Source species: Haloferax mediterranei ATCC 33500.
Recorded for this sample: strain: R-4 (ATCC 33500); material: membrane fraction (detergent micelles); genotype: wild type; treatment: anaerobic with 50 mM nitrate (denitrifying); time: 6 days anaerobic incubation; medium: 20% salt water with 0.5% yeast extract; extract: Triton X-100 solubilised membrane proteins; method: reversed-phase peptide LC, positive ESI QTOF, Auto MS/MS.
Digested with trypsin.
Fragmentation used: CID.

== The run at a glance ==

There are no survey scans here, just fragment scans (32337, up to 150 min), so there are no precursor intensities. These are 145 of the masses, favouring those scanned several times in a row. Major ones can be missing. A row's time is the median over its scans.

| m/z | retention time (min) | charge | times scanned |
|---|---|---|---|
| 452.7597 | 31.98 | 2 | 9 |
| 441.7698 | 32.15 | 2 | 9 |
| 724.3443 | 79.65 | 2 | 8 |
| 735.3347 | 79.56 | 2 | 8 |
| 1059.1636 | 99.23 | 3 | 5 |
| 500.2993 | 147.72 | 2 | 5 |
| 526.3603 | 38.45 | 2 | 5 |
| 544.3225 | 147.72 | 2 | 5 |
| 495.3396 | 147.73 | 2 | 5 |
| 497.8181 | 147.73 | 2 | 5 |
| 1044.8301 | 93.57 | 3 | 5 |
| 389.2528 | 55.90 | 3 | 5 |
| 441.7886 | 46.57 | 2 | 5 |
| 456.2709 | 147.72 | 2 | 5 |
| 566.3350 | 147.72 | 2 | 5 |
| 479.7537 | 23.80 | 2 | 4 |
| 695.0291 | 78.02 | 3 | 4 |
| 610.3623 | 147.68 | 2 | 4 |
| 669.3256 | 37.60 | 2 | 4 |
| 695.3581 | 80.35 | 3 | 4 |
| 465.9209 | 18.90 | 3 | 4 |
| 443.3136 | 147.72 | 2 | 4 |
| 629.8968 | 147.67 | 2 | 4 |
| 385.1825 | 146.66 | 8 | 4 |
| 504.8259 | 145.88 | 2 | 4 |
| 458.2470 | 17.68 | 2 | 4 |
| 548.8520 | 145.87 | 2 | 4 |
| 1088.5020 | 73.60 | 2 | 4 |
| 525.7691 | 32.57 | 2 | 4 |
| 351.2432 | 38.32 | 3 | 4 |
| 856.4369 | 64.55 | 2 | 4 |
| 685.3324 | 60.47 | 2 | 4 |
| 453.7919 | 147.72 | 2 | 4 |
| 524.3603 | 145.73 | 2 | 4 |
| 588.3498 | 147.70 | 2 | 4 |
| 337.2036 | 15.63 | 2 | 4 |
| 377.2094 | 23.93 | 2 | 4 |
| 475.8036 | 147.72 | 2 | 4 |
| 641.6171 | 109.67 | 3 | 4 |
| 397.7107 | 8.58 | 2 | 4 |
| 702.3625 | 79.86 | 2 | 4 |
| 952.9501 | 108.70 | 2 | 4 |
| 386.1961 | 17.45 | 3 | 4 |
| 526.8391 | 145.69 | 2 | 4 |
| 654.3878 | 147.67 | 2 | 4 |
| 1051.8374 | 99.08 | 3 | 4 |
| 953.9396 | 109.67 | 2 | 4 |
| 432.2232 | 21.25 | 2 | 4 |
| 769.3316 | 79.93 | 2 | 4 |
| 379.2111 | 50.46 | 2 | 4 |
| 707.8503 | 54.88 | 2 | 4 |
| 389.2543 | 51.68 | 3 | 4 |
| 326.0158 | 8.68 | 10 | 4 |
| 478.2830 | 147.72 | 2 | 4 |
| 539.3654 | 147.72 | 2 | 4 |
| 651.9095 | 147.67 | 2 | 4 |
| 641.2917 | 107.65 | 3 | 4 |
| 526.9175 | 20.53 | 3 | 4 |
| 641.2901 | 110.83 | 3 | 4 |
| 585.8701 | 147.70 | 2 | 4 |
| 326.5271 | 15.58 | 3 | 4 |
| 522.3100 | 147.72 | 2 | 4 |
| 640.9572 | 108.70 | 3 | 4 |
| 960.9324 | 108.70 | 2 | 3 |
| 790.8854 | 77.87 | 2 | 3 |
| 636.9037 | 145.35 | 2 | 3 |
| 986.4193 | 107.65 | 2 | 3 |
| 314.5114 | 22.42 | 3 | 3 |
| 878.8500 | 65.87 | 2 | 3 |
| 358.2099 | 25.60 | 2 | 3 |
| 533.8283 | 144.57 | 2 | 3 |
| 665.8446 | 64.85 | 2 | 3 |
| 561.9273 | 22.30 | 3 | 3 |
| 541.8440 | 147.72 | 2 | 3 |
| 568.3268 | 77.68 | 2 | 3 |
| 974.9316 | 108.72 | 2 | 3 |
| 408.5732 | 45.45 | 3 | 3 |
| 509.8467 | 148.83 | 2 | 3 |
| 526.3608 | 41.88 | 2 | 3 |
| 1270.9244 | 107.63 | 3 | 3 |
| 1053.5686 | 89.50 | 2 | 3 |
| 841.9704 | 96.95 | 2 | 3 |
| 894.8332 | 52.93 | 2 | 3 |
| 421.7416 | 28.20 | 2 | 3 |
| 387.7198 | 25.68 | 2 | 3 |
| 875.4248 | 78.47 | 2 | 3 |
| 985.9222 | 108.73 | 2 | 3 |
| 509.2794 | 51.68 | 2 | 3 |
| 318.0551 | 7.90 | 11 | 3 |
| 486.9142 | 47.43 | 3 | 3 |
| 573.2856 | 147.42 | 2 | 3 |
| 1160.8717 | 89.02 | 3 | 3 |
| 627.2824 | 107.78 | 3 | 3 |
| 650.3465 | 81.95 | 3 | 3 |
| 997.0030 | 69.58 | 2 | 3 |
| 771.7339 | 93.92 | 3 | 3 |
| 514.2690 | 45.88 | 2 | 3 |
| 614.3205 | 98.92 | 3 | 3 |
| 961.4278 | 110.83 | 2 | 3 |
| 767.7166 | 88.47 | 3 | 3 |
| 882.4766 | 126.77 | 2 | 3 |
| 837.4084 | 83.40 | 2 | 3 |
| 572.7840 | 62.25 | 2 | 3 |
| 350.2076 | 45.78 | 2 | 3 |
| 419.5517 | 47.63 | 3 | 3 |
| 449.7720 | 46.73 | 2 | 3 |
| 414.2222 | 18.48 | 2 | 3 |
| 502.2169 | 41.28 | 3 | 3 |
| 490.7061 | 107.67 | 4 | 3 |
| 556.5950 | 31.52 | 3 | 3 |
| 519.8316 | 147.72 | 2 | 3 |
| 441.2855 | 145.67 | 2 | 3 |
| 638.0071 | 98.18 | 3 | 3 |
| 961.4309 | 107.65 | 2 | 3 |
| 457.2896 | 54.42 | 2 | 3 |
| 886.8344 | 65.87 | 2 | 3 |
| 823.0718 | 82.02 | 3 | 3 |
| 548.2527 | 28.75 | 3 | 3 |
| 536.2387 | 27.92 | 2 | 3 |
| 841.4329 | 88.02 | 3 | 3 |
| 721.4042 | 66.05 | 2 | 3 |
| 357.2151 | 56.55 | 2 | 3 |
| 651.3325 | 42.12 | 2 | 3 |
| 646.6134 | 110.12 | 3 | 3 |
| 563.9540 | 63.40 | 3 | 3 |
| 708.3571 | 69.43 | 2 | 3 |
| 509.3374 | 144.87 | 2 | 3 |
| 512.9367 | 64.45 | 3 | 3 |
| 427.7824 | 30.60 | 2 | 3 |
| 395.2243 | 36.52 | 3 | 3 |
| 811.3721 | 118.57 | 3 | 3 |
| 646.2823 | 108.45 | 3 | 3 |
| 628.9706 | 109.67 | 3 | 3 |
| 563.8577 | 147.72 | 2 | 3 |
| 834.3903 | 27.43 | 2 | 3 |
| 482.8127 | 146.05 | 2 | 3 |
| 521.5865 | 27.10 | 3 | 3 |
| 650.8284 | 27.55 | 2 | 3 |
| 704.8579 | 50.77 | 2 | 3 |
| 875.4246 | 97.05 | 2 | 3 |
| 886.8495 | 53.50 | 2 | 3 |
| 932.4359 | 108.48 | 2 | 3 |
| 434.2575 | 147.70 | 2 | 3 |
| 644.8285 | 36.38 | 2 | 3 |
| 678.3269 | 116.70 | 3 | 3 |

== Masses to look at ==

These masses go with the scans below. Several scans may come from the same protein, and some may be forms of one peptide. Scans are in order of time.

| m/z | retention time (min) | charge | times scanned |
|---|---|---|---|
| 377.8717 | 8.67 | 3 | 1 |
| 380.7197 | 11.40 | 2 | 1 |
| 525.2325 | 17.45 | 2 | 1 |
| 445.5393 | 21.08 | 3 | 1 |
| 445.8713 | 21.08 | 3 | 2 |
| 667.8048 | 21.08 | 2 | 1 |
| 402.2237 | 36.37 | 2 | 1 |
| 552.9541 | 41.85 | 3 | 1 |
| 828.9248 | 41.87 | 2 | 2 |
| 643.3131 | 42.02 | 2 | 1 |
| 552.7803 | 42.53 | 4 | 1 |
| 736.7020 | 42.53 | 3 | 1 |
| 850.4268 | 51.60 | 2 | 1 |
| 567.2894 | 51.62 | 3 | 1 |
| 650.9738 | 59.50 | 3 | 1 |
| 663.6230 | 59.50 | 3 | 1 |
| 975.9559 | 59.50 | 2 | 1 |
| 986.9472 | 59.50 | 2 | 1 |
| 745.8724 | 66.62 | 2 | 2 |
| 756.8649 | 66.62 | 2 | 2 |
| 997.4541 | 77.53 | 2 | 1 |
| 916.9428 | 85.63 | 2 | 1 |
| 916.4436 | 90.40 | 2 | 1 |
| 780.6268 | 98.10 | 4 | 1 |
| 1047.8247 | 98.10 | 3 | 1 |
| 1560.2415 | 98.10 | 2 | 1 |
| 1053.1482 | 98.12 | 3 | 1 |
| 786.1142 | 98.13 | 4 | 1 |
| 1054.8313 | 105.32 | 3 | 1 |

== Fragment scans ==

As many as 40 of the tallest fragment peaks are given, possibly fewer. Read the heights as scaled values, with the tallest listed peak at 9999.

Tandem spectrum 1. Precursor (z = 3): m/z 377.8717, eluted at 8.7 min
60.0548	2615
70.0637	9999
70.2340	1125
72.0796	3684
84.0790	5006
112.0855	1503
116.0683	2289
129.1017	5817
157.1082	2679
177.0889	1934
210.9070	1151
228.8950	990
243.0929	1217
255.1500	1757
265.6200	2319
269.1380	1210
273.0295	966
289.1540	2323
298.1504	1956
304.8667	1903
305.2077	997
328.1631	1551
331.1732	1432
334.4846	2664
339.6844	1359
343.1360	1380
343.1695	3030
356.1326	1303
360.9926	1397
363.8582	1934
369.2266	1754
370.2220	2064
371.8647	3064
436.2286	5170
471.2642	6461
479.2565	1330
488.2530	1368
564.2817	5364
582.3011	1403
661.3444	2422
Best hit: REGKPQFNR 99%
Source protein: Large ribosomal subunit protein eL32 (rpl32, I3R7P2)
Marked peaks: 436.23: y_3 | 564.28: y_4 | 661.34: y_5 | 331.17: y_5(2+) | 488.25: y_8(2+) | 343.17: b_3 | 471.26: b_4 | 479.26: b_8(2+) | 157.11: y_1-18 | 339.68: b_6-18(2+) | 371.86: parent-18(3+) | 70.06: Imm-P | 84.08: Imm-K-17 | 112.09: Imm-R-17

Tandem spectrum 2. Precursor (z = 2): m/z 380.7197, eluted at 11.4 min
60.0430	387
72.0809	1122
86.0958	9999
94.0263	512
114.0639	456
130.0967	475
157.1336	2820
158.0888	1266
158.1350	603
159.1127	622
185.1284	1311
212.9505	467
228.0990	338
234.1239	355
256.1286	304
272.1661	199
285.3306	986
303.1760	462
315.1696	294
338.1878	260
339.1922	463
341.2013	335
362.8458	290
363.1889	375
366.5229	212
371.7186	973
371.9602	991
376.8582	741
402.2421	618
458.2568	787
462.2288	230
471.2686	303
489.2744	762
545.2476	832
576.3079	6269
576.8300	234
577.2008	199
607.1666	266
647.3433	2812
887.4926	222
Best hit: IASSVGAR 99%
Source protein: Large ribosomal subunit protein eL32 (rpl32, I3R7P2)
Marked peaks: 303.18: y_3 | 402.24: y_4 | 489.27: y_5 | 576.31: y_6 | 647.34: y_7 | 185.13: b_2 | 458.26: b_5 | 158.09: y_1-17 | 471.27: y_5-18 | 315.17: y_7-18(2+) | 157.13: a_2 | 60.04: Imm-S | 72.08: Imm-V | 86.10: Imm-L/I | 158.14: a_2 iso1

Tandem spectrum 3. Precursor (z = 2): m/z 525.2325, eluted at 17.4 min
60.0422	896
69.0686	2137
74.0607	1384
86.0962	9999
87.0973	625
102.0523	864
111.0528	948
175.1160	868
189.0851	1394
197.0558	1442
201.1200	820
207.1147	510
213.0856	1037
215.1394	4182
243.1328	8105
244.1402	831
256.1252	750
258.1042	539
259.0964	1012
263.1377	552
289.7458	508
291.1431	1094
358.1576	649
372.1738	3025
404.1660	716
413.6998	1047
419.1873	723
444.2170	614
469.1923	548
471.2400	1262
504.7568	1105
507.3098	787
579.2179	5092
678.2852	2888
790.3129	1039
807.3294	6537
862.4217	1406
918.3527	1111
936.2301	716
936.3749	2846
Best hit: IEEVC(cam)EDR 99%
Source protein: Large ribosomal subunit protein eL32 (rpl32, I3R7P2)
Marked peaks: 175.12: y_1 | 419.19: y_3 | 579.22: y_4 | 678.29: y_5 | 807.33: y_6 | 404.17: y_6(2+) | 936.37: y_7 | 243.13: b_2 | 372.17: b_3 | 471.24: b_4 | 790.31: y_6-17 | 918.35: y_7-18 | 215.14: a_2 | 358.16: int. EEV | 86.10: Imm-L/I

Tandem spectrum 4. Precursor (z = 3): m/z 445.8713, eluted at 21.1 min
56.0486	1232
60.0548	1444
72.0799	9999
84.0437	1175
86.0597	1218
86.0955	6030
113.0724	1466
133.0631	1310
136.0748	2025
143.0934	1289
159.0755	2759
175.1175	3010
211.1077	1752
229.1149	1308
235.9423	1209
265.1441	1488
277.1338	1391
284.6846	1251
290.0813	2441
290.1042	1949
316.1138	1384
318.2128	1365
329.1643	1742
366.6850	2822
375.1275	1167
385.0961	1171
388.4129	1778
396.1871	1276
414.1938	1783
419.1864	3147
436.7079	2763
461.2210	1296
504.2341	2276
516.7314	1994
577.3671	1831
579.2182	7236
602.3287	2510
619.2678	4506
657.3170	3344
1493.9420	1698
Best hit: ERIEEVC(cam)EDR via the M+1 peak 50%
Source protein: Large ribosomal subunit protein eL32 (rpl32, I3R7P2), if the peptide is right
Marked peaks: 175.12: y_1 | 419.19: y_3 | 579.22: y_4 | 657.32: b_5 | 329.16: b_5(2+) | 72.08: Imm-V | 84.04: Imm-E-18 | 86.10: Imm-L/I

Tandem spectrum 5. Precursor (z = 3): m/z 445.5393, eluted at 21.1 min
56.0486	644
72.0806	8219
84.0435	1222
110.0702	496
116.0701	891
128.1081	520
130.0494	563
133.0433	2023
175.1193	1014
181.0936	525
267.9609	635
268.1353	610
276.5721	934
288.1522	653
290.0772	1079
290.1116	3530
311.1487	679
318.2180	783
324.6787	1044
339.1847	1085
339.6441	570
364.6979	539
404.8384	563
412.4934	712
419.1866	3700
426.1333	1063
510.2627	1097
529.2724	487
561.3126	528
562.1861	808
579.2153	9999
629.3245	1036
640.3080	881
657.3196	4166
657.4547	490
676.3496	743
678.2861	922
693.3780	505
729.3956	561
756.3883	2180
Relative to scan 3, the neutral mass is about 285.15 Da heavier. Shared peaks include that scan's y_1, y_3, y_4 and y_5. Moved by the same mass: scan 3's b_3 to 657.32 (b_5 here), b_4 to 756.39 (b_6 here).
Best hit: ERIEEVC(cam)EDR 90%
Source protein: Large ribosomal subunit protein eL32 (rpl32, I3R7P2)
Marked peaks: 175.12: y_1 | 419.19: y_3 | 579.22: y_4 | 290.11: y_4(2+) | 678.29: y_5 | 339.64: y_5(2+) | 657.32: b_5 | 756.39: b_6 | 562.19: y_4-17 | 268.14: b_2-18 | 510.26: b_4-18 | 629.32: a_5 | 290.08: int. C(cam)E | 72.08: Imm-V | 84.04: Imm-E-18 | 133.04: Imm-C(cam)

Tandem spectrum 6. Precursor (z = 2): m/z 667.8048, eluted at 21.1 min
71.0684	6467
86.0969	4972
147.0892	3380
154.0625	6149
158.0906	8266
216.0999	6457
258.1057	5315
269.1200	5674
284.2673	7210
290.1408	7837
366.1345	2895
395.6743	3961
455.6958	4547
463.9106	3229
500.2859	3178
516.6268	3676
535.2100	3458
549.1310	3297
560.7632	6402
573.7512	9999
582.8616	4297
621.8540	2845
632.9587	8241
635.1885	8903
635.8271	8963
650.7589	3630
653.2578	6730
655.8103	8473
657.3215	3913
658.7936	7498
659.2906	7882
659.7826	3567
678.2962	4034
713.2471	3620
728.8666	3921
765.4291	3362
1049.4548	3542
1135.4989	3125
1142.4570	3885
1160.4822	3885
Best hit: ERIEEVC(cam)EDR 90%
Source protein: Large ribosomal subunit protein eL32 (rpl32, I3R7P2)
Marked peaks: 290.14: y_2 | 678.30: y_5 | 1049.45: y_8 | 657.32: b_5 | 1160.48: b_9 | 158.09: y_1-17 | 269.12: b_2-17 | 1142.46: b_9-18 | 658.79: parent-18(2+) | 659.29: parent-17(2+) | 86.10: Imm-L/I

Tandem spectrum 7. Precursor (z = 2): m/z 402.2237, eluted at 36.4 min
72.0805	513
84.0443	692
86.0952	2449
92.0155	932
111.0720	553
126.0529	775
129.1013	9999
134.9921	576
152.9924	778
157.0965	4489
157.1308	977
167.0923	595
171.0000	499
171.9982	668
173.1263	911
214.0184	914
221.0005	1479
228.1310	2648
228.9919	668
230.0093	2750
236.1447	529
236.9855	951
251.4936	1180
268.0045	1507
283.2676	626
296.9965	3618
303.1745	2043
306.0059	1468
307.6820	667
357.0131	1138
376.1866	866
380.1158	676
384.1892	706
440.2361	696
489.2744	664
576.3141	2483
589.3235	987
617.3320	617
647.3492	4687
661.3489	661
Compared with scan 2, this peptide measures about 43.01 Da heavier. The peaks in common include scan 2's y_3, y_5, y_6 and y_7. Moved by the same mass: that scan's b_2 to 228.13.
Best hit: (carb)-IASSVGAR 90%
Source protein: Large ribosomal subunit protein eL32 (rpl32, I3R7P2)
Marked peaks: 303.17: y_3 | 489.27: y_5 | 576.31: y_6 | 647.35: y_7 | 157.10: b_1 | 228.13: b_2 | 384.19: b_4-18 | 129.10: a_1 | 72.08: Imm-V | 86.10: Imm-L/I

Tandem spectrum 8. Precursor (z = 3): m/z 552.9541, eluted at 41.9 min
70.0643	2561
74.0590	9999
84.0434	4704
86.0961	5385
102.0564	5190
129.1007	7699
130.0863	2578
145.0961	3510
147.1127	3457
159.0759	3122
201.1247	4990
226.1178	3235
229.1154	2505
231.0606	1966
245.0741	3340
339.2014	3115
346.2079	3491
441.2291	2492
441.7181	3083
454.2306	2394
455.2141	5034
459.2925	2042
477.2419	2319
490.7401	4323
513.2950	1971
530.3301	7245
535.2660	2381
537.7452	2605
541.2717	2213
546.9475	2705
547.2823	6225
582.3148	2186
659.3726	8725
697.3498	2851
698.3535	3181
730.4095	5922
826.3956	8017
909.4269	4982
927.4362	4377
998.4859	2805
Best hit: KPQLDDETAEALAQK 99%
Source protein: Large ribosomal subunit protein eL32 (rpl32, I3R7P2)
Marked peaks: 147.11: y_1 | 74.06: y_1(2+) | 346.21: y_3 | 459.29: y_4 | 530.33: y_5 | 659.37: y_6 | 730.41: y_7 | 697.35: b_6 | 826.40: b_7 | 927.44: b_8 | 998.49: b_9 | 129.10: y_1-18 | 130.09: y_1-17 | 909.43: b_8-18 | 455.21: b_8-18(2+) | 490.74: b_9-18(2+) | 546.95: parent-18(3+) | 547.28: parent-17(3+) | 226.12: int. PQ | 231.06: int. DD | 339.20: int. PQL | 454.23: int. PQLD | 70.06: Imm-P | 84.04: Imm-E-18 | 86.10: Imm-L/I | 102.06: Imm-E

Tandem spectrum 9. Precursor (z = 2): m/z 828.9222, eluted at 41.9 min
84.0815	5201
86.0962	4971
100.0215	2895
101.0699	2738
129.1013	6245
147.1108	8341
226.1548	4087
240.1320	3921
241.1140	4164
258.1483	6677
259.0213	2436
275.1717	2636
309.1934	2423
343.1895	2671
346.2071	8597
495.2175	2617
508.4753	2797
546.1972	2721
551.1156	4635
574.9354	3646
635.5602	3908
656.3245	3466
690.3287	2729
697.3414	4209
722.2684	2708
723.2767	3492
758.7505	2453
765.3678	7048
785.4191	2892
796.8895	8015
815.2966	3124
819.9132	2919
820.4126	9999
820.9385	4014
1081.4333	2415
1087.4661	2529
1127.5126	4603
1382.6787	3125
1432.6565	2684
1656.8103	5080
Same neutral mass as scan 8, in a different charge state and at about the same time. Shared peaks include that scan's b_6, y_1 and y_3.
Best hit: KPQLDDETAEALAQK 90%
Source protein: Large ribosomal subunit protein eL32 (rpl32, I3R7P2)
Marked peaks: 147.11: y_1 | 275.17: y_2 | 346.21: y_3 | 226.15: b_2 | 697.34: b_6 | 1127.51: b_10 | 656.32: b_12(2+) | 1382.68: b_13 | 129.10: y_1-18 | 258.15: y_2-17 | 819.91: parent-18(2+) | 820.41: parent-17(2+) | 84.08: Imm-K-17 | 86.10: Imm-L/I | 101.07: Imm-Q

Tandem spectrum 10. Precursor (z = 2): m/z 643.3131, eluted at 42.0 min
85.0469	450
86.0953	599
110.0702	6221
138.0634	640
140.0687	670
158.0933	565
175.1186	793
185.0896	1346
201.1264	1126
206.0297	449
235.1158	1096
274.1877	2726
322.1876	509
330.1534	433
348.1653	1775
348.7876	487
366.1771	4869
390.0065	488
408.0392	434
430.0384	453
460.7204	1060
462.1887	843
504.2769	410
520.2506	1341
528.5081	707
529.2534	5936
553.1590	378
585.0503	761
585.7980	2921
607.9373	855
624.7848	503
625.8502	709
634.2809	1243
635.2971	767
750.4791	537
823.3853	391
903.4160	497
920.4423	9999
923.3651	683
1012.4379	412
Best hit: DLHPSGFEEVR 99%
Source protein: Large ribosomal subunit protein eL32 (rpl32, I3R7P2)
Marked peaks: 175.12: y_1 | 274.19: y_2 | 823.39: y_7 | 920.44: y_8 | 460.72: y_8(2+) | 529.25: y_9(2+) | 585.80: y_10(2+) | 366.18: b_3 | 1012.44: b_9 | 158.09: y_1-17 | 903.42: y_8-17 | 520.25: y_9-18(2+) | 348.17: b_3-18 | 201.13: a_2 | 86.10: Imm-L/I | 110.07: Imm-H

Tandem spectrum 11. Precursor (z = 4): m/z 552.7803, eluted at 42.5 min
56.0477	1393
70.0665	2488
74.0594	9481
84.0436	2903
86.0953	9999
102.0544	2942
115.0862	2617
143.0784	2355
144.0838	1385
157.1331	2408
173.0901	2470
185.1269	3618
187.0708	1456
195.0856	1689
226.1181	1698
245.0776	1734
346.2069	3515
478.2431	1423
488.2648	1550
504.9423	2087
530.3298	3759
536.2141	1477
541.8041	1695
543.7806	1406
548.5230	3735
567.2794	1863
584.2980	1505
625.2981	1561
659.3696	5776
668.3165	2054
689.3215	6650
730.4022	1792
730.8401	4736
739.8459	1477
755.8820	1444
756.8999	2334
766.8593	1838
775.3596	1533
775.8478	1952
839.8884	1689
Best hit: GHADK(carb)KPQLDDETAEALAQK 20%; GHADKK(carb)PQLDDETAEALAQK 15%
Source protein: Large ribosomal subunit protein eL32 (rpl32, I3R7P2), if the peptide is right
Marked peaks (best match): 74.06: y_1(2+) | 346.21: y_3 | 530.33: y_5 | 659.37: y_6 | 730.40: y_7 | 195.09: b_2 | 567.28: b_10(2+) | 689.32: b_12(2+) | 739.85: b_13(2+) | 775.36: b_14(2+) | 839.89: b_15(2+) | 755.88: y_14-18(2+) | 730.84: b_13-18(2+) | 766.86: b_14-17(2+) | 548.52: parent-17(4+) | 157.13: int. AL-28 | 173.09: int. TA | 185.13: int. AL | 187.07: int. AD | 226.12: int. PQ | 245.08: int. DE | 70.07: Imm-P | 84.04: Imm-E-18 | 86.10: Imm-L/I | 102.05: Imm-E

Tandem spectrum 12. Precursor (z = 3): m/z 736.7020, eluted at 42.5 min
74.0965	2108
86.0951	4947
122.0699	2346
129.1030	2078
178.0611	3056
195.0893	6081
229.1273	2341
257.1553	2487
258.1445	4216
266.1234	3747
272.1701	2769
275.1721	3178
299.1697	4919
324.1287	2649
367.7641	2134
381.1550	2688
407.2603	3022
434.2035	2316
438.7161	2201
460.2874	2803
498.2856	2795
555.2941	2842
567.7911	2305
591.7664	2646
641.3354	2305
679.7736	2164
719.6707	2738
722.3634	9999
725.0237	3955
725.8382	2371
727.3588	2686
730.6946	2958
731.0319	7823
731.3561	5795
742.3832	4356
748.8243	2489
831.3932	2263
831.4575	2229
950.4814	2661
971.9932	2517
Best hit: GHADK(carb)KPQLDDETAEALAQK 25%; GHADKK(carb)PQLDDETAEALAQK 10%
Source protein: Large ribosomal subunit protein eL32 (rpl32, I3R7P2), if the peptide is right
Marked peaks (best match): 275.17: y_2 | 831.46: y_8 | 971.99: y_17(2+) | 195.09: b_2 | 266.12: b_3 | 381.16: b_4 | 129.10: y_1-18 | 258.14: y_2-17 | 257.16: y_5-17(2+) | 730.69: parent-18(3+) | 731.03: parent-17(3+) | 324.13: int. HAD | 86.10: Imm-L/I

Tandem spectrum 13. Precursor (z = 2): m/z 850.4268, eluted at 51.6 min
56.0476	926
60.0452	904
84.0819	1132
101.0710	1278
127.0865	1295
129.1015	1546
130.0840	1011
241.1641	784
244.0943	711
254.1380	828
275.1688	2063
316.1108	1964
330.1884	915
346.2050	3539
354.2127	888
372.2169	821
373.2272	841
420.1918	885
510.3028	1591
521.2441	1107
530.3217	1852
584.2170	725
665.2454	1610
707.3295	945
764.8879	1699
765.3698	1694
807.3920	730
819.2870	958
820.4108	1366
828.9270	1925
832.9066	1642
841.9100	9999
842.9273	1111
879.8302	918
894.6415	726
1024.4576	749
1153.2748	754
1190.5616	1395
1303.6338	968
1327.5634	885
Best hit: K(carb)PQLDDETAEALAQK 85%
Source protein: Large ribosomal subunit protein eL32 (rpl32, I3R7P2)
Marked peaks: 275.17: y_2 | 346.21: y_3 | 530.32: y_5 | 1190.56: y_11 | 1303.63: y_12 | 764.89: y_14(2+) | 510.30: b_4 | 521.24: b_9(2+) | 129.10: y_1-18 | 130.08: y_1-17 | 1024.46: b_9-17 | 241.16: a_2 | 841.91: parent-17(2+) | 84.08: Imm-K-17 | 101.07: Imm-Q

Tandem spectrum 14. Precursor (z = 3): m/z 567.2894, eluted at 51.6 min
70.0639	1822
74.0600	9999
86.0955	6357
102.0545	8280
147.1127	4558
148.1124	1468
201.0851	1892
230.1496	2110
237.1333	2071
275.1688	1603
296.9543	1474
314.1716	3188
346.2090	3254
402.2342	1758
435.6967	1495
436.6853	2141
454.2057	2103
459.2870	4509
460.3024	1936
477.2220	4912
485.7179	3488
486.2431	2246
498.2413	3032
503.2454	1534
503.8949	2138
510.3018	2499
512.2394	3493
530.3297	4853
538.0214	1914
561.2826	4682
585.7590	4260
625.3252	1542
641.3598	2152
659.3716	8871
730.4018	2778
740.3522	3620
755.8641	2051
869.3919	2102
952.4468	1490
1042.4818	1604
The same neutral mass as scan 13, in a different charge state and at about the same time. A modification may sit on another residue here, which would move the fragments between the two sites. Recurring here: scan 13's b_4, y_2, y_3 and y_5.
Best hit: (carb)-KPQLDDETAEALAQK 70%
Source protein: Large ribosomal subunit protein eL32 (rpl32, I3R7P2), if the peptide is right
Marked peaks: 147.11: y_1 | 74.06: y_1(2+) | 275.17: y_2 | 346.21: y_3 | 459.29: y_4 | 230.15: y_4(2+) | 530.33: y_5 | 659.37: y_6 | 730.40: y_7 | 510.30: b_4 | 625.33: b_5 | 740.35: b_6 | 869.39: b_7 | 485.72: b_8(2+) | 585.76: b_10(2+) | 641.36: y_6-18 | 755.86: y_14-18(2+) | 952.45: b_8-18 | 477.22: b_8-17(2+) | 512.24: b_9-18(2+) | 561.28: parent-18(3+) | 201.09: int. AE | 314.17: int. EAL | 70.06: Imm-P | 86.10: Imm-L/I | 102.05: Imm-E

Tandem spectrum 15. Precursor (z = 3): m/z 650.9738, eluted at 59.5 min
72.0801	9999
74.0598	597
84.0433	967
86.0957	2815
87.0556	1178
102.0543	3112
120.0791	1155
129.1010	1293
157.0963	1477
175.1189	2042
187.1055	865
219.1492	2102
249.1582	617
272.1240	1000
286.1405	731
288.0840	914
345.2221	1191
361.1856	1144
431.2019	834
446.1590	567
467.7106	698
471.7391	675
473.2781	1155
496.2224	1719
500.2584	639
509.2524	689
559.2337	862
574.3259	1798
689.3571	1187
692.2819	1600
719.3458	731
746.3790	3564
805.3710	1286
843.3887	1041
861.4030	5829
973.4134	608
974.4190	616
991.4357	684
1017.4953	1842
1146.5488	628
Best hit: VFNTDDLEGVDGDTQAVR 99%
Source protein: Large ribosomal subunit protein eL32 (rpl32, I3R7P2)
Marked peaks: 175.12: y_1 | 345.22: y_3 | 473.28: y_4 | 574.33: y_5 | 689.36: y_6 | 746.38: y_7 | 861.40: y_8 | 431.20: y_8(2+) | 1017.50: y_10 | 509.25: y_10(2+) | 1146.55: y_11 | 361.19: b_3 | 692.28: b_6 | 805.37: b_7 | 991.44: b_9 | 843.39: y_8-18 | 471.74: y_9-18(2+) | 973.41: b_9-18 | 974.42: b_9-17 | 219.15: a_2 | 129.10: int. GV-28 | 157.10: int. GV | 272.12: int. GVD | 286.14: int. EGV | 288.08: int. DGD | 72.08: Imm-V | 74.06: Imm-T | 84.04: Imm-E-18 | 86.10: Imm-L/I | 87.06: Imm-N | 102.05: Imm-E | 120.08: Imm-F

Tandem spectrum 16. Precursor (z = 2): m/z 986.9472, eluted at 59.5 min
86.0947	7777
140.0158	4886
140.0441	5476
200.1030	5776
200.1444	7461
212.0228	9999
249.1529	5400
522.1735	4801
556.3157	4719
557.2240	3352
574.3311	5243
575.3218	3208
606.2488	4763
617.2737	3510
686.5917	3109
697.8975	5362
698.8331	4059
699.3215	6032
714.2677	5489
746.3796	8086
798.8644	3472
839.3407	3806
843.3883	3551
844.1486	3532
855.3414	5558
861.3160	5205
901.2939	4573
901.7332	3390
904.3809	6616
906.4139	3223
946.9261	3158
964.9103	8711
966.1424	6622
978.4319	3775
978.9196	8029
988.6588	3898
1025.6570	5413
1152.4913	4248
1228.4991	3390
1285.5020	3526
Best hit: VFNTDDLEGVDGDTQAVR plus a sodium ion in place of a proton (+21.982 Da), site not determined 40%
Source protein: Large ribosomal subunit protein eL32 (rpl32, I3R7P2), if the peptide is right
Marked peaks: 574.33: y_5 | 746.38: y_7 | 714.27: b_6 | 556.32: y_5-18 | 843.39: y_8-18 | 978.43: parent-17(2+) | 86.09: Imm-L/I

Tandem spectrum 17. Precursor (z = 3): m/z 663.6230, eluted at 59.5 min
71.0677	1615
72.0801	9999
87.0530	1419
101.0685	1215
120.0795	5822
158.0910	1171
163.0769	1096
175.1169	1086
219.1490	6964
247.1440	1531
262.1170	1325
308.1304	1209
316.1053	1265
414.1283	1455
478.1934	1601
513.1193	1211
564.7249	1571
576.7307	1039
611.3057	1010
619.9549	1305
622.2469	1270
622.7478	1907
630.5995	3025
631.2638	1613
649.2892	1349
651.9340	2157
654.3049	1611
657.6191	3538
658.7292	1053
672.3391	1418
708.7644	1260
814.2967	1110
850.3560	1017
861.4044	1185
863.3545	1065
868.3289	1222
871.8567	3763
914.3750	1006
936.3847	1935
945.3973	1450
Best hit: VFNTDDLEGVDGDTQAVR + a calcium ion in place of two protons (+37.947 Da) (site open) 30%
Source protein: Large ribosomal subunit protein eL32 (rpl32, I3R7P2), if the peptide is right
Marked peaks: 175.12: y_1 | 861.40: y_8 | 649.29: y_12(2+) | 871.86: y_16(2+) | 945.40: y_17(2+) | 630.60: y_17(3+) | 247.14: b_2 | 158.09: y_1-17 | 672.34: y_6-17 | 863.35: y_16-17(2+) | 936.38: y_17-18(2+) | 219.15: a_2 | 657.62: parent-18(3+) | 262.12: int. FN | 478.19: int. FNTD | 72.08: Imm-V | 120.08: Imm-F

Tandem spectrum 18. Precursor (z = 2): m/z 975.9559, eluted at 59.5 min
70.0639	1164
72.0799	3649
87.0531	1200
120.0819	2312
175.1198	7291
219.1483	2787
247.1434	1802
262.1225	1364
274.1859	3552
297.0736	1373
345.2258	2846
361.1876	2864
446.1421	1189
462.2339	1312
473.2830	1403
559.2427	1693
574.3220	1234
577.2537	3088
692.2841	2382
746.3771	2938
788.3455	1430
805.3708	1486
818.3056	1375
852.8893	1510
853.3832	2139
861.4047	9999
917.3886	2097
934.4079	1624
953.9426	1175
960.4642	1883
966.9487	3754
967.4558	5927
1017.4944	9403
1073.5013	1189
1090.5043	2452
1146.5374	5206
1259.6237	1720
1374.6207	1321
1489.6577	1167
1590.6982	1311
Same neutral mass as scan 15, at another charge and at about the same time. Shared peaks include that scan's y_1, y_3, y_4, y_5, y_7, y_8, y_10 and y_11.
Best hit: VFNTDDLEGVDGDTQAVR 99%
Source protein: Large ribosomal subunit protein eL32 (rpl32, I3R7P2)
Marked peaks: 175.12: y_1 | 274.19: y_2 | 345.23: y_3 | 473.28: y_4 | 574.32: y_5 | 746.38: y_7 | 861.40: y_8 | 960.46: y_9 | 1017.49: y_10 | 1146.54: y_11 | 1259.62: y_12 | 1489.66: y_14 | 1590.70: y_15 | 852.89: y_16(2+) | 247.14: b_2 | 361.19: b_3 | 462.23: b_4 | 577.25: b_5 | 692.28: b_6 | 805.37: b_7 | 934.41: b_8 | 1090.50: b_10 | 559.24: b_5-18 | 788.35: b_7-17 | 917.39: b_8-17 | 219.15: a_2 | 966.95: parent-18(2+) | 967.46: parent-17(2+) | 72.08: Imm-V | 120.08: Imm-F | 853.38: y_16(2+) iso1

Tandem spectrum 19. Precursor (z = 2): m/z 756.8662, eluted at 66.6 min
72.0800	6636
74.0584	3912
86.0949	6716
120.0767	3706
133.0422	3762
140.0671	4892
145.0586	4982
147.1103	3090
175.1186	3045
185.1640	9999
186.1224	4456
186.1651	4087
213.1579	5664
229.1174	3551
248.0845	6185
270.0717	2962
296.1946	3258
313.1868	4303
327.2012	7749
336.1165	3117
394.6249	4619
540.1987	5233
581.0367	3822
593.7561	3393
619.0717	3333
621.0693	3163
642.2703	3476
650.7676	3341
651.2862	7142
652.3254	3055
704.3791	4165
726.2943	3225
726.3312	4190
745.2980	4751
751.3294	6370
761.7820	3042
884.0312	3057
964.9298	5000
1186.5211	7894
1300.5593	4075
Best hit: VLNPTYVEVEVDN with a sodium ion in place of a proton (+21.982 Da); the site is not settled 35%
Source protein: Large ribosomal subunit protein eL32 (rpl32, I3R7P2), if the peptide is right
Marked peaks: 248.08: y_2 | 726.29: y_6 | 1186.52: y_10 | 1300.56: y_11 | 213.16: b_2 | 327.20: b_3 | 185.16: a_2 | 72.08: Imm-V | 74.06: Imm-T | 86.09: Imm-L/I

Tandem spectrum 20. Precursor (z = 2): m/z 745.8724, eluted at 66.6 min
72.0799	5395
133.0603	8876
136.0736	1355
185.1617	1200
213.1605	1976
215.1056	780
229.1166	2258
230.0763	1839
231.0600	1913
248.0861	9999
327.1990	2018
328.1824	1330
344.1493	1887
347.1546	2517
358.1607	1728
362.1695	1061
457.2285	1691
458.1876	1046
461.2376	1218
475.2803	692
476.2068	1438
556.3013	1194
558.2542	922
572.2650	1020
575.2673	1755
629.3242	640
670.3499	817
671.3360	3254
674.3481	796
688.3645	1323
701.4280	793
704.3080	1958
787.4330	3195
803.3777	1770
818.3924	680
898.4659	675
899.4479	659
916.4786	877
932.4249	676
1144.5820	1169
Best hit: VLNPTYVEVEVDN 99%
Source protein: Large ribosomal subunit protein eL32 (rpl32, I3R7P2)
Marked peaks: 133.06: y_1 | 248.09: y_2 | 347.15: y_3 | 575.27: y_5 | 704.31: y_6 | 803.38: y_7 | 213.16: b_2 | 327.20: b_3 | 688.36: b_6 | 787.43: b_7 | 916.48: b_8 | 1144.58: b_10 | 230.08: y_2-18 | 231.06: y_2-17 | 458.19: y_4-18 | 670.35: b_6-18 | 671.34: b_6-17 | 898.47: b_8-18 | 899.45: b_8-17 | 185.16: a_2 | 229.12: int. VE | 358.16: int. EVE | 362.17: int. PTY | 457.23: int. VEVE | 461.24: int. PTYV | 72.08: Imm-V | 136.07: Imm-Y

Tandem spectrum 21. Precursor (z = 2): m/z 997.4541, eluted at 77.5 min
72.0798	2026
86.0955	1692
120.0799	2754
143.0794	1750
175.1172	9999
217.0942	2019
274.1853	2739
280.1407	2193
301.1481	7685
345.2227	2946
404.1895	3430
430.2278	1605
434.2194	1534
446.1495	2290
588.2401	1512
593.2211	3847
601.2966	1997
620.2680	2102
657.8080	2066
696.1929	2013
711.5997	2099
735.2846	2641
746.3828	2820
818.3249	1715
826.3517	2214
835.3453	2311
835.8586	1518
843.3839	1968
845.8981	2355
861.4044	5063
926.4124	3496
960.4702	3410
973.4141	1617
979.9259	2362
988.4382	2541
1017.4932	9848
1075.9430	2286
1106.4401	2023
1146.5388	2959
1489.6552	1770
Against scan 15, this peptide measures about 42.99 Da heavier. Recurring here: that scan's y_1, y_3, y_7, y_8, y_10 and y_11. Shifted by that mass: that scan's b_3 to 404.19, b_6 to 735.28.
Best hit: (carb)-VFNTDDLEGVDGDTQAVR 90%
Source protein: Large ribosomal subunit protein eL32 (rpl32, I3R7P2)
Marked peaks: 175.12: y_1 | 274.19: y_2 | 345.22: y_3 | 746.38: y_7 | 861.40: y_8 | 960.47: y_9 | 1017.49: y_10 | 1146.54: y_11 | 1489.66: y_14 | 926.41: y_17(2+) | 143.08: b_1 | 404.19: b_3 | 620.27: b_5 | 735.28: b_6 | 843.38: y_8-18 | 988.44: parent-18(2+) | 301.15: int. TQA | 446.15: int. NTDD | 72.08: Imm-V | 86.10: Imm-L/I | 120.08: Imm-F

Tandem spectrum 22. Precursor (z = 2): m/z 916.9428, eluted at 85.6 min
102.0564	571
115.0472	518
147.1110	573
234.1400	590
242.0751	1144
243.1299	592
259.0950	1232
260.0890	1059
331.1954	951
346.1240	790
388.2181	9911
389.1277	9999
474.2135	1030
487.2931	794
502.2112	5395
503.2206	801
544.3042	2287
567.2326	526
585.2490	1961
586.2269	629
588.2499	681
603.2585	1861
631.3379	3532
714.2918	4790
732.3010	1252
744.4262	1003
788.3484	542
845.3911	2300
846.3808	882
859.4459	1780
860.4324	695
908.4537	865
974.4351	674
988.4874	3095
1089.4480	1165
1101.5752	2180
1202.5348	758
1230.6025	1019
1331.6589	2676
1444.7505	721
Best hit: (carb)-SEEITELEDISGVGPSK 90%
Source protein: Large ribosomal subunit protein eL32 (rpl32, I3R7P2)
Marked peaks: 147.11: y_1 | 234.14: y_2 | 331.20: y_3 | 388.22: y_4 | 487.29: y_5 | 544.30: y_6 | 631.34: y_7 | 744.43: y_8 | 859.45: y_9 | 988.49: y_10 | 1101.58: y_11 | 1230.60: y_12 | 1331.66: y_13 | 1444.75: y_14 | 260.09: b_2 | 389.13: b_3 | 502.21: b_4 | 603.26: b_5 | 732.30: b_6 | 845.39: b_7 | 974.44: b_8 | 1089.45: b_9 | 1202.53: b_10 | 242.08: b_2-18 | 585.25: b_5-18 | 714.29: b_6-18 | 474.21: a_4

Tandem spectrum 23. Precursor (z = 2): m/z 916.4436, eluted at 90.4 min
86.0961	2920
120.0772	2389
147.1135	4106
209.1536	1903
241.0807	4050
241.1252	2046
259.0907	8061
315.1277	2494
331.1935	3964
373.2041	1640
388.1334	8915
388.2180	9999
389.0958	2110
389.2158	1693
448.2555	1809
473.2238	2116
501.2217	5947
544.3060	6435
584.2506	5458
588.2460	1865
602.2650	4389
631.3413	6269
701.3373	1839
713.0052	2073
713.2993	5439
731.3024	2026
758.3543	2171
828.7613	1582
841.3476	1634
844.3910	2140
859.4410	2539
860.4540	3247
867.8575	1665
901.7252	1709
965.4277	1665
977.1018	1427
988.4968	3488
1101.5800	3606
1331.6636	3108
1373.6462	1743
Compared with scan 22, this peptide measures about 1.00 Da lighter. Shared peaks include scan 22's y_3, y_4, y_6, y_7, y_9, y_10, y_11 and y_13. Moved by the same mass: that scan's b_2 to 259.09, b_3 to 388.13, b_4 to 501.22, b_5 to 602.27, b_6 to 731.30.
Best hit: (ac)-SEEITELEDISGVGPSK 99%
Source protein: Large ribosomal subunit protein eL32 (rpl32, I3R7P2)
Marked peaks: 147.11: y_1 | 331.19: y_3 | 388.22: y_4 | 544.31: y_6 | 631.34: y_7 | 859.44: y_9 | 988.50: y_10 | 1101.58: y_11 | 1331.66: y_13 | 259.09: b_2 | 388.13: b_3 | 501.22: b_4 | 602.27: b_5 | 731.30: b_6 | 844.39: b_7 | 241.08: b_2-18 | 584.25: b_5-18 | 713.30: b_6-18 | 473.22: a_4 | 86.10: Imm-L/I

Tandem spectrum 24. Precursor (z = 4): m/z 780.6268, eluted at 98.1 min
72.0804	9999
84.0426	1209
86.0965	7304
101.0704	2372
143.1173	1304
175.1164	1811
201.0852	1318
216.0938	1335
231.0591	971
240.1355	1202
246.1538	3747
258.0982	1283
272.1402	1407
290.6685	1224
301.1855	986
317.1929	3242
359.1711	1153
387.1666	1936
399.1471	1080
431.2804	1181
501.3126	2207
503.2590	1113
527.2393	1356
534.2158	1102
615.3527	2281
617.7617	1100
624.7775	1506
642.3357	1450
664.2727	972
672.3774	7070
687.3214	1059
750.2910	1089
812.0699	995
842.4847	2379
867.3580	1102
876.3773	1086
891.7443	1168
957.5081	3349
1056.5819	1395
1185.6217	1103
Best hit: EAGFESVDDVQAASQSELAEVDGIGNALAAR 90%
Source protein: Large ribosomal subunit protein eL32 (rpl32, I3R7P2)
Marked peaks: 175.12: y_1 | 246.15: y_2 | 317.19: y_3 | 501.31: y_5 | 615.35: y_6 | 672.38: y_7 | 842.48: y_9 | 957.51: y_10 | 1056.58: y_11 | 1185.62: y_12 | 201.09: b_2 | 534.22: b_5 | 387.17: b_4-18 | 231.06: int. DD | 72.08: Imm-V | 84.04: Imm-E-18 | 86.10: Imm-L/I | 101.07: Imm-Q

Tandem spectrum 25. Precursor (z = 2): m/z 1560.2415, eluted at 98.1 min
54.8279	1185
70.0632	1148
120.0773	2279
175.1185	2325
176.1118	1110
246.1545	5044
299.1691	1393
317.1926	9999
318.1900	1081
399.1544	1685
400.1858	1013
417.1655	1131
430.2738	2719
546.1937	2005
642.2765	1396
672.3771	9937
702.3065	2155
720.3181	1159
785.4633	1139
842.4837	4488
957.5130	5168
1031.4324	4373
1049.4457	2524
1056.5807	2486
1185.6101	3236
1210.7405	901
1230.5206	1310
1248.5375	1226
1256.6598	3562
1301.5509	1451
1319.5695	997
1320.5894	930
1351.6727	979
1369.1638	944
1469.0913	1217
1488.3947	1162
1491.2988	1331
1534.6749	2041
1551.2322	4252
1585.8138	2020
The same neutral mass as scan 24, at another charge and at about the same time. Shared peaks include that scan's y_1, y_2, y_3, y_7, y_9, y_10, y_11 and y_12.
Best hit: EAGFESVDDVQAASQSELAEVDGIGNALAAR 99%
Source protein: Large ribosomal subunit protein eL32 (rpl32, I3R7P2)
Marked peaks: 175.12: y_1 | 246.15: y_2 | 317.19: y_3 | 430.27: y_4 | 672.38: y_7 | 785.46: y_8 | 842.48: y_9 | 957.51: y_10 | 1056.58: y_11 | 1185.61: y_12 | 1256.66: y_13 | 1585.81: y_16 | 720.32: b_7 | 1049.45: b_10 | 1248.54: b_12 | 1319.57: b_13 | 1534.67: b_15 | 702.31: b_7-18 | 1031.43: b_10-18 | 1230.52: b_12-18 | 1301.55: b_13-18 | 1551.23: parent-18(2+) | 299.17: int. VQA

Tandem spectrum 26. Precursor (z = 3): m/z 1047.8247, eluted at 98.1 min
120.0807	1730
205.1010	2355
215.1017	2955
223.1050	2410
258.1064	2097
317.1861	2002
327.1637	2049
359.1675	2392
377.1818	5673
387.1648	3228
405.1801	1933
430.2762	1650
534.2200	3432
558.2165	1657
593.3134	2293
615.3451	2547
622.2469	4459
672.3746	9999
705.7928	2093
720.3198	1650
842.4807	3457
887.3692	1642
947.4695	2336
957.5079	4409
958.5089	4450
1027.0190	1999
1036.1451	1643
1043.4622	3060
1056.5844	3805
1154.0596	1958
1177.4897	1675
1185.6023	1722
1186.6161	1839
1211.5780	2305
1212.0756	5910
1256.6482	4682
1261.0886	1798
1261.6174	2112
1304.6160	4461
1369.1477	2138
Relative to scan 24, the neutral mass is about 21.97 Da heavier. Shared peaks include scan 24's b_5, y_6, y_7, y_9, y_10, y_11 and y_12.
Best hit: EAGFESVDDVQAASQSELAEVDGIGNALAAR + a sodium ion in place of a proton (+21.982 Da) (site open) 90%
Source protein: Large ribosomal subunit protein eL32 (rpl32, I3R7P2)
Marked peaks: 430.28: y_4 | 615.35: y_6 | 672.37: y_7 | 842.48: y_9 | 957.51: y_10 | 1056.58: y_11 | 1185.60: y_12 | 593.31: y_12(2+) | 1256.65: y_13 | 947.47: y_19(2+) | 1154.06: y_23(2+) | 1211.58: y_24(2+) | 1261.09: y_25(2+) | 1304.62: y_26(2+) | 1369.15: y_27(2+) | 258.11: b_3 | 405.18: b_4 | 534.22: b_5 | 720.32: b_7 | 1177.49: b_11 | 387.16: b_4-18 | 377.18: a_4 | 215.10: int. VD | 120.08: Imm-F | 958.51: y_10 iso1 | 1186.62: y_12 iso1 | 1212.08: y_24(2+) iso1

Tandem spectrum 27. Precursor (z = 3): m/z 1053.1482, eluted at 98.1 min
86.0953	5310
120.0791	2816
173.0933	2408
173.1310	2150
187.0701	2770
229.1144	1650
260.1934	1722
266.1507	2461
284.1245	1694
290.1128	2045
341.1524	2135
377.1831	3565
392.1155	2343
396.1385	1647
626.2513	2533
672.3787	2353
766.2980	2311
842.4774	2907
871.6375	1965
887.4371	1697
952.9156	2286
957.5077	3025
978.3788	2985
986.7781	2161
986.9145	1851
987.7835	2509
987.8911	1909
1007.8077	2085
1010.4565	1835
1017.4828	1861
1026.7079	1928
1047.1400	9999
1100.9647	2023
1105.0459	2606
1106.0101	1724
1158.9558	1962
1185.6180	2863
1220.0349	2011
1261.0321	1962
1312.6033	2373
Best hit: EAGFESVDDVQAASQSELAEVDGIGNALAAR and a calcium ion in place of two protons (+37.947 Da), position not fixed by the fragments 40%
Source protein: Large ribosomal subunit protein eL32 (rpl32, I3R7P2), if the peptide is right
Marked peaks: 672.38: y_7 | 842.48: y_9 | 957.51: y_10 | 1185.62: y_12 | 1312.60: y_26(2+) | 173.09: a_2 | 1047.14: parent-18(3+) | 86.10: Imm-L/I | 120.08: Imm-F

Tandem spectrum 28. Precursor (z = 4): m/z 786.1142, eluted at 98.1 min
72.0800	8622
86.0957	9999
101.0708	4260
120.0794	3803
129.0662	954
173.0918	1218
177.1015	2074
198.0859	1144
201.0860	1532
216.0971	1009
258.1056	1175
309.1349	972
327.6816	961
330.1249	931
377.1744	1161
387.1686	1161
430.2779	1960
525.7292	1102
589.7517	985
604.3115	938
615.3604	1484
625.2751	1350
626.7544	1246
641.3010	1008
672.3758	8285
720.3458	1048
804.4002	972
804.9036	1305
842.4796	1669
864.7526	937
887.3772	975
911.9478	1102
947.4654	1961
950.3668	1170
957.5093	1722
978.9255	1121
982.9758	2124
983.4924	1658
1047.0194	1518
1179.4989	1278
Best hit: EAGFESVDDVQAASQSELAEVDGIGNALAAR plus a sodium ion in place of a proton (+21.982 Da), site not determined 40%
Source protein: Large ribosomal subunit protein eL32 (rpl32, I3R7P2), if the peptide is right
Marked peaks: 430.28: y_4 | 615.36: y_6 | 672.38: y_7 | 842.48: y_9 | 957.51: y_10 | 604.31: y_12(2+) | 804.40: y_16(2+) | 911.95: y_18(2+) | 947.47: y_19(2+) | 982.98: y_20(2+) | 1047.02: y_21(2+) | 201.09: b_2 | 258.11: b_3 | 950.37: b_9 | 387.17: b_4-18 | 173.09: a_2 | 129.07: int. AG | 198.09: int. SQ-18 | 216.10: int. SQ | 72.08: Imm-V | 86.10: Imm-L/I | 101.07: Imm-Q | 120.08: Imm-F | 804.90: y_16(2+) iso1

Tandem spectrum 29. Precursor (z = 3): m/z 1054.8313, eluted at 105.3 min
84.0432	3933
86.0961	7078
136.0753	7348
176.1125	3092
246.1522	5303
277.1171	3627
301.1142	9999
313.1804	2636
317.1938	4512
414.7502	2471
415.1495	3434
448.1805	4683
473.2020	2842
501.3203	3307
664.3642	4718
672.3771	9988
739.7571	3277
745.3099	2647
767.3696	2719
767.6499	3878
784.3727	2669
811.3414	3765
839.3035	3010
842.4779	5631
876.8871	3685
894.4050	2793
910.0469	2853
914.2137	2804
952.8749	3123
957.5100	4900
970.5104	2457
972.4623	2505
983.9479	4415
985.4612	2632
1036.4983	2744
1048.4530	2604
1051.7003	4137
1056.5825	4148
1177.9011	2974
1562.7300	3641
Best hit: (carb)-EAGFESVDDVQAASQSELAEVDGIGNALAAR 40%
Source protein: Large ribosomal subunit protein eL32 (rpl32, I3R7P2), if the peptide is right
Marked peaks: 246.15: y_2 | 317.19: y_3 | 501.32: y_5 | 672.38: y_7 | 842.48: y_9 | 957.51: y_10 | 1056.58: y_11 | 301.11: b_3 | 448.18: b_4 | 745.31: b_7-18 | 84.04: Imm-E-18 | 86.10: Imm-L/I

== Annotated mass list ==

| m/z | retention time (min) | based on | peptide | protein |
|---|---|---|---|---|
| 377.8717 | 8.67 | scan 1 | REGKPQFNR | rpl32 |
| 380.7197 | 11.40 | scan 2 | IASSVGAR | rpl32 |
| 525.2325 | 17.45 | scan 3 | IEEVC(cam)EDR | rpl32 |
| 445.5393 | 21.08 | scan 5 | ERIEEVC(cam)EDR | rpl32 |
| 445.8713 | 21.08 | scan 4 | ERIEEVC(cam)EDR via the M+1 peak (uncertain) | rpl32, if the peptide is right |
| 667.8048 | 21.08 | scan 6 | ERIEEVC(cam)EDR | rpl32 |
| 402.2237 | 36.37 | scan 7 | (carb)-IASSVGAR | rpl32 |
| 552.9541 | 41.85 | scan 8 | KPQLDDETAEALAQK | rpl32 |
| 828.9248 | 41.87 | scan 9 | KPQLDDETAEALAQK | rpl32 |
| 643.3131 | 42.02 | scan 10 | DLHPSGFEEVR | rpl32 |
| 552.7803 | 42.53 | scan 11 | GHADK(carb)KPQLDDETAEALAQK (only a guess) | rpl32, if the peptide is right |
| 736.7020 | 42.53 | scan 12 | GHADK(carb)KPQLDDETAEALAQK (only a guess) | rpl32, if the peptide is right |
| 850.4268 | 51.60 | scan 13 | K(carb)PQLDDETAEALAQK | rpl32 |
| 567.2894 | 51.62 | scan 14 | (carb)-KPQLDDETAEALAQK (uncertain) | rpl32, if the peptide is right |
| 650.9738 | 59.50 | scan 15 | VFNTDDLEGVDGDTQAVR | rpl32 |
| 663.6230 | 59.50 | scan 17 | VFNTDDLEGVDGDTQAVR plus a calcium ion in place of two protons (+37.947 Da), site not determined (only a guess) | rpl32, if the peptide is right |
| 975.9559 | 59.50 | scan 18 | VFNTDDLEGVDGDTQAVR | rpl32 |
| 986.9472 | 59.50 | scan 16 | VFNTDDLEGVDGDTQAVR, carrying a sodium ion in place of a proton (+21.982 Da) at an undetermined site (only a guess) | rpl32, if the peptide is right |
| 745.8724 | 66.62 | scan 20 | VLNPTYVEVEVDN | rpl32 |
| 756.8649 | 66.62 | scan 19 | VLNPTYVEVEVDN + a sodium ion in place of a proton (+21.982 Da) (site open) (only a guess) | rpl32, if the peptide is right |
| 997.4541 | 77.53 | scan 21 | (carb)-VFNTDDLEGVDGDTQAVR | rpl32 |
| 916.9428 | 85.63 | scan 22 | (carb)-SEEITELEDISGVGPSK | rpl32 |
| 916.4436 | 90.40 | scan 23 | (ac)-SEEITELEDISGVGPSK | rpl32 |
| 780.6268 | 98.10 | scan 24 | EAGFESVDDVQAASQSELAEVDGIGNALAAR | rpl32 |
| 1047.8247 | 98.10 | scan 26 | EAGFESVDDVQAASQSELAEVDGIGNALAAR plus a sodium ion in place of a proton (+21.982 Da), site not determined | rpl32 |
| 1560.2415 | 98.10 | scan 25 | EAGFESVDDVQAASQSELAEVDGIGNALAAR | rpl32 |
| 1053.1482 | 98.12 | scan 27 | EAGFESVDDVQAASQSELAEVDGIGNALAAR and a calcium ion in place of two protons (+37.947 Da), position not fixed by the fragments (only a guess) | rpl32, if the peptide is right |
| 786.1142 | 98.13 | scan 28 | EAGFESVDDVQAASQSELAEVDGIGNALAAR with a sodium ion in place of a proton (+21.982 Da) (unlocalised) (only a guess) | rpl32, if the peptide is right |
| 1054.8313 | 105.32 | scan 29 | (carb)-EAGFESVDDVQAASQSELAEVDGIGNALAAR (only a guess) | rpl32, if the peptide is right |

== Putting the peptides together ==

- Scans 1, 2, 3, 5, 6, 7, 8, 9, 10, 13, 15, 18, 20, 21, 22, 23, 24, 25 and 26: 10 peptides of Large ribosomal subunit protein eL32 (rpl32, I3R7P2). These scans cover residues 2-18, 24-54, 100-114, 116-124, 170-206, 209-218 and 222-234 of its 234 residues. Scans 4, 11, 12, 14, 16, 17, 19, 27, 28 and 29 may belong here too.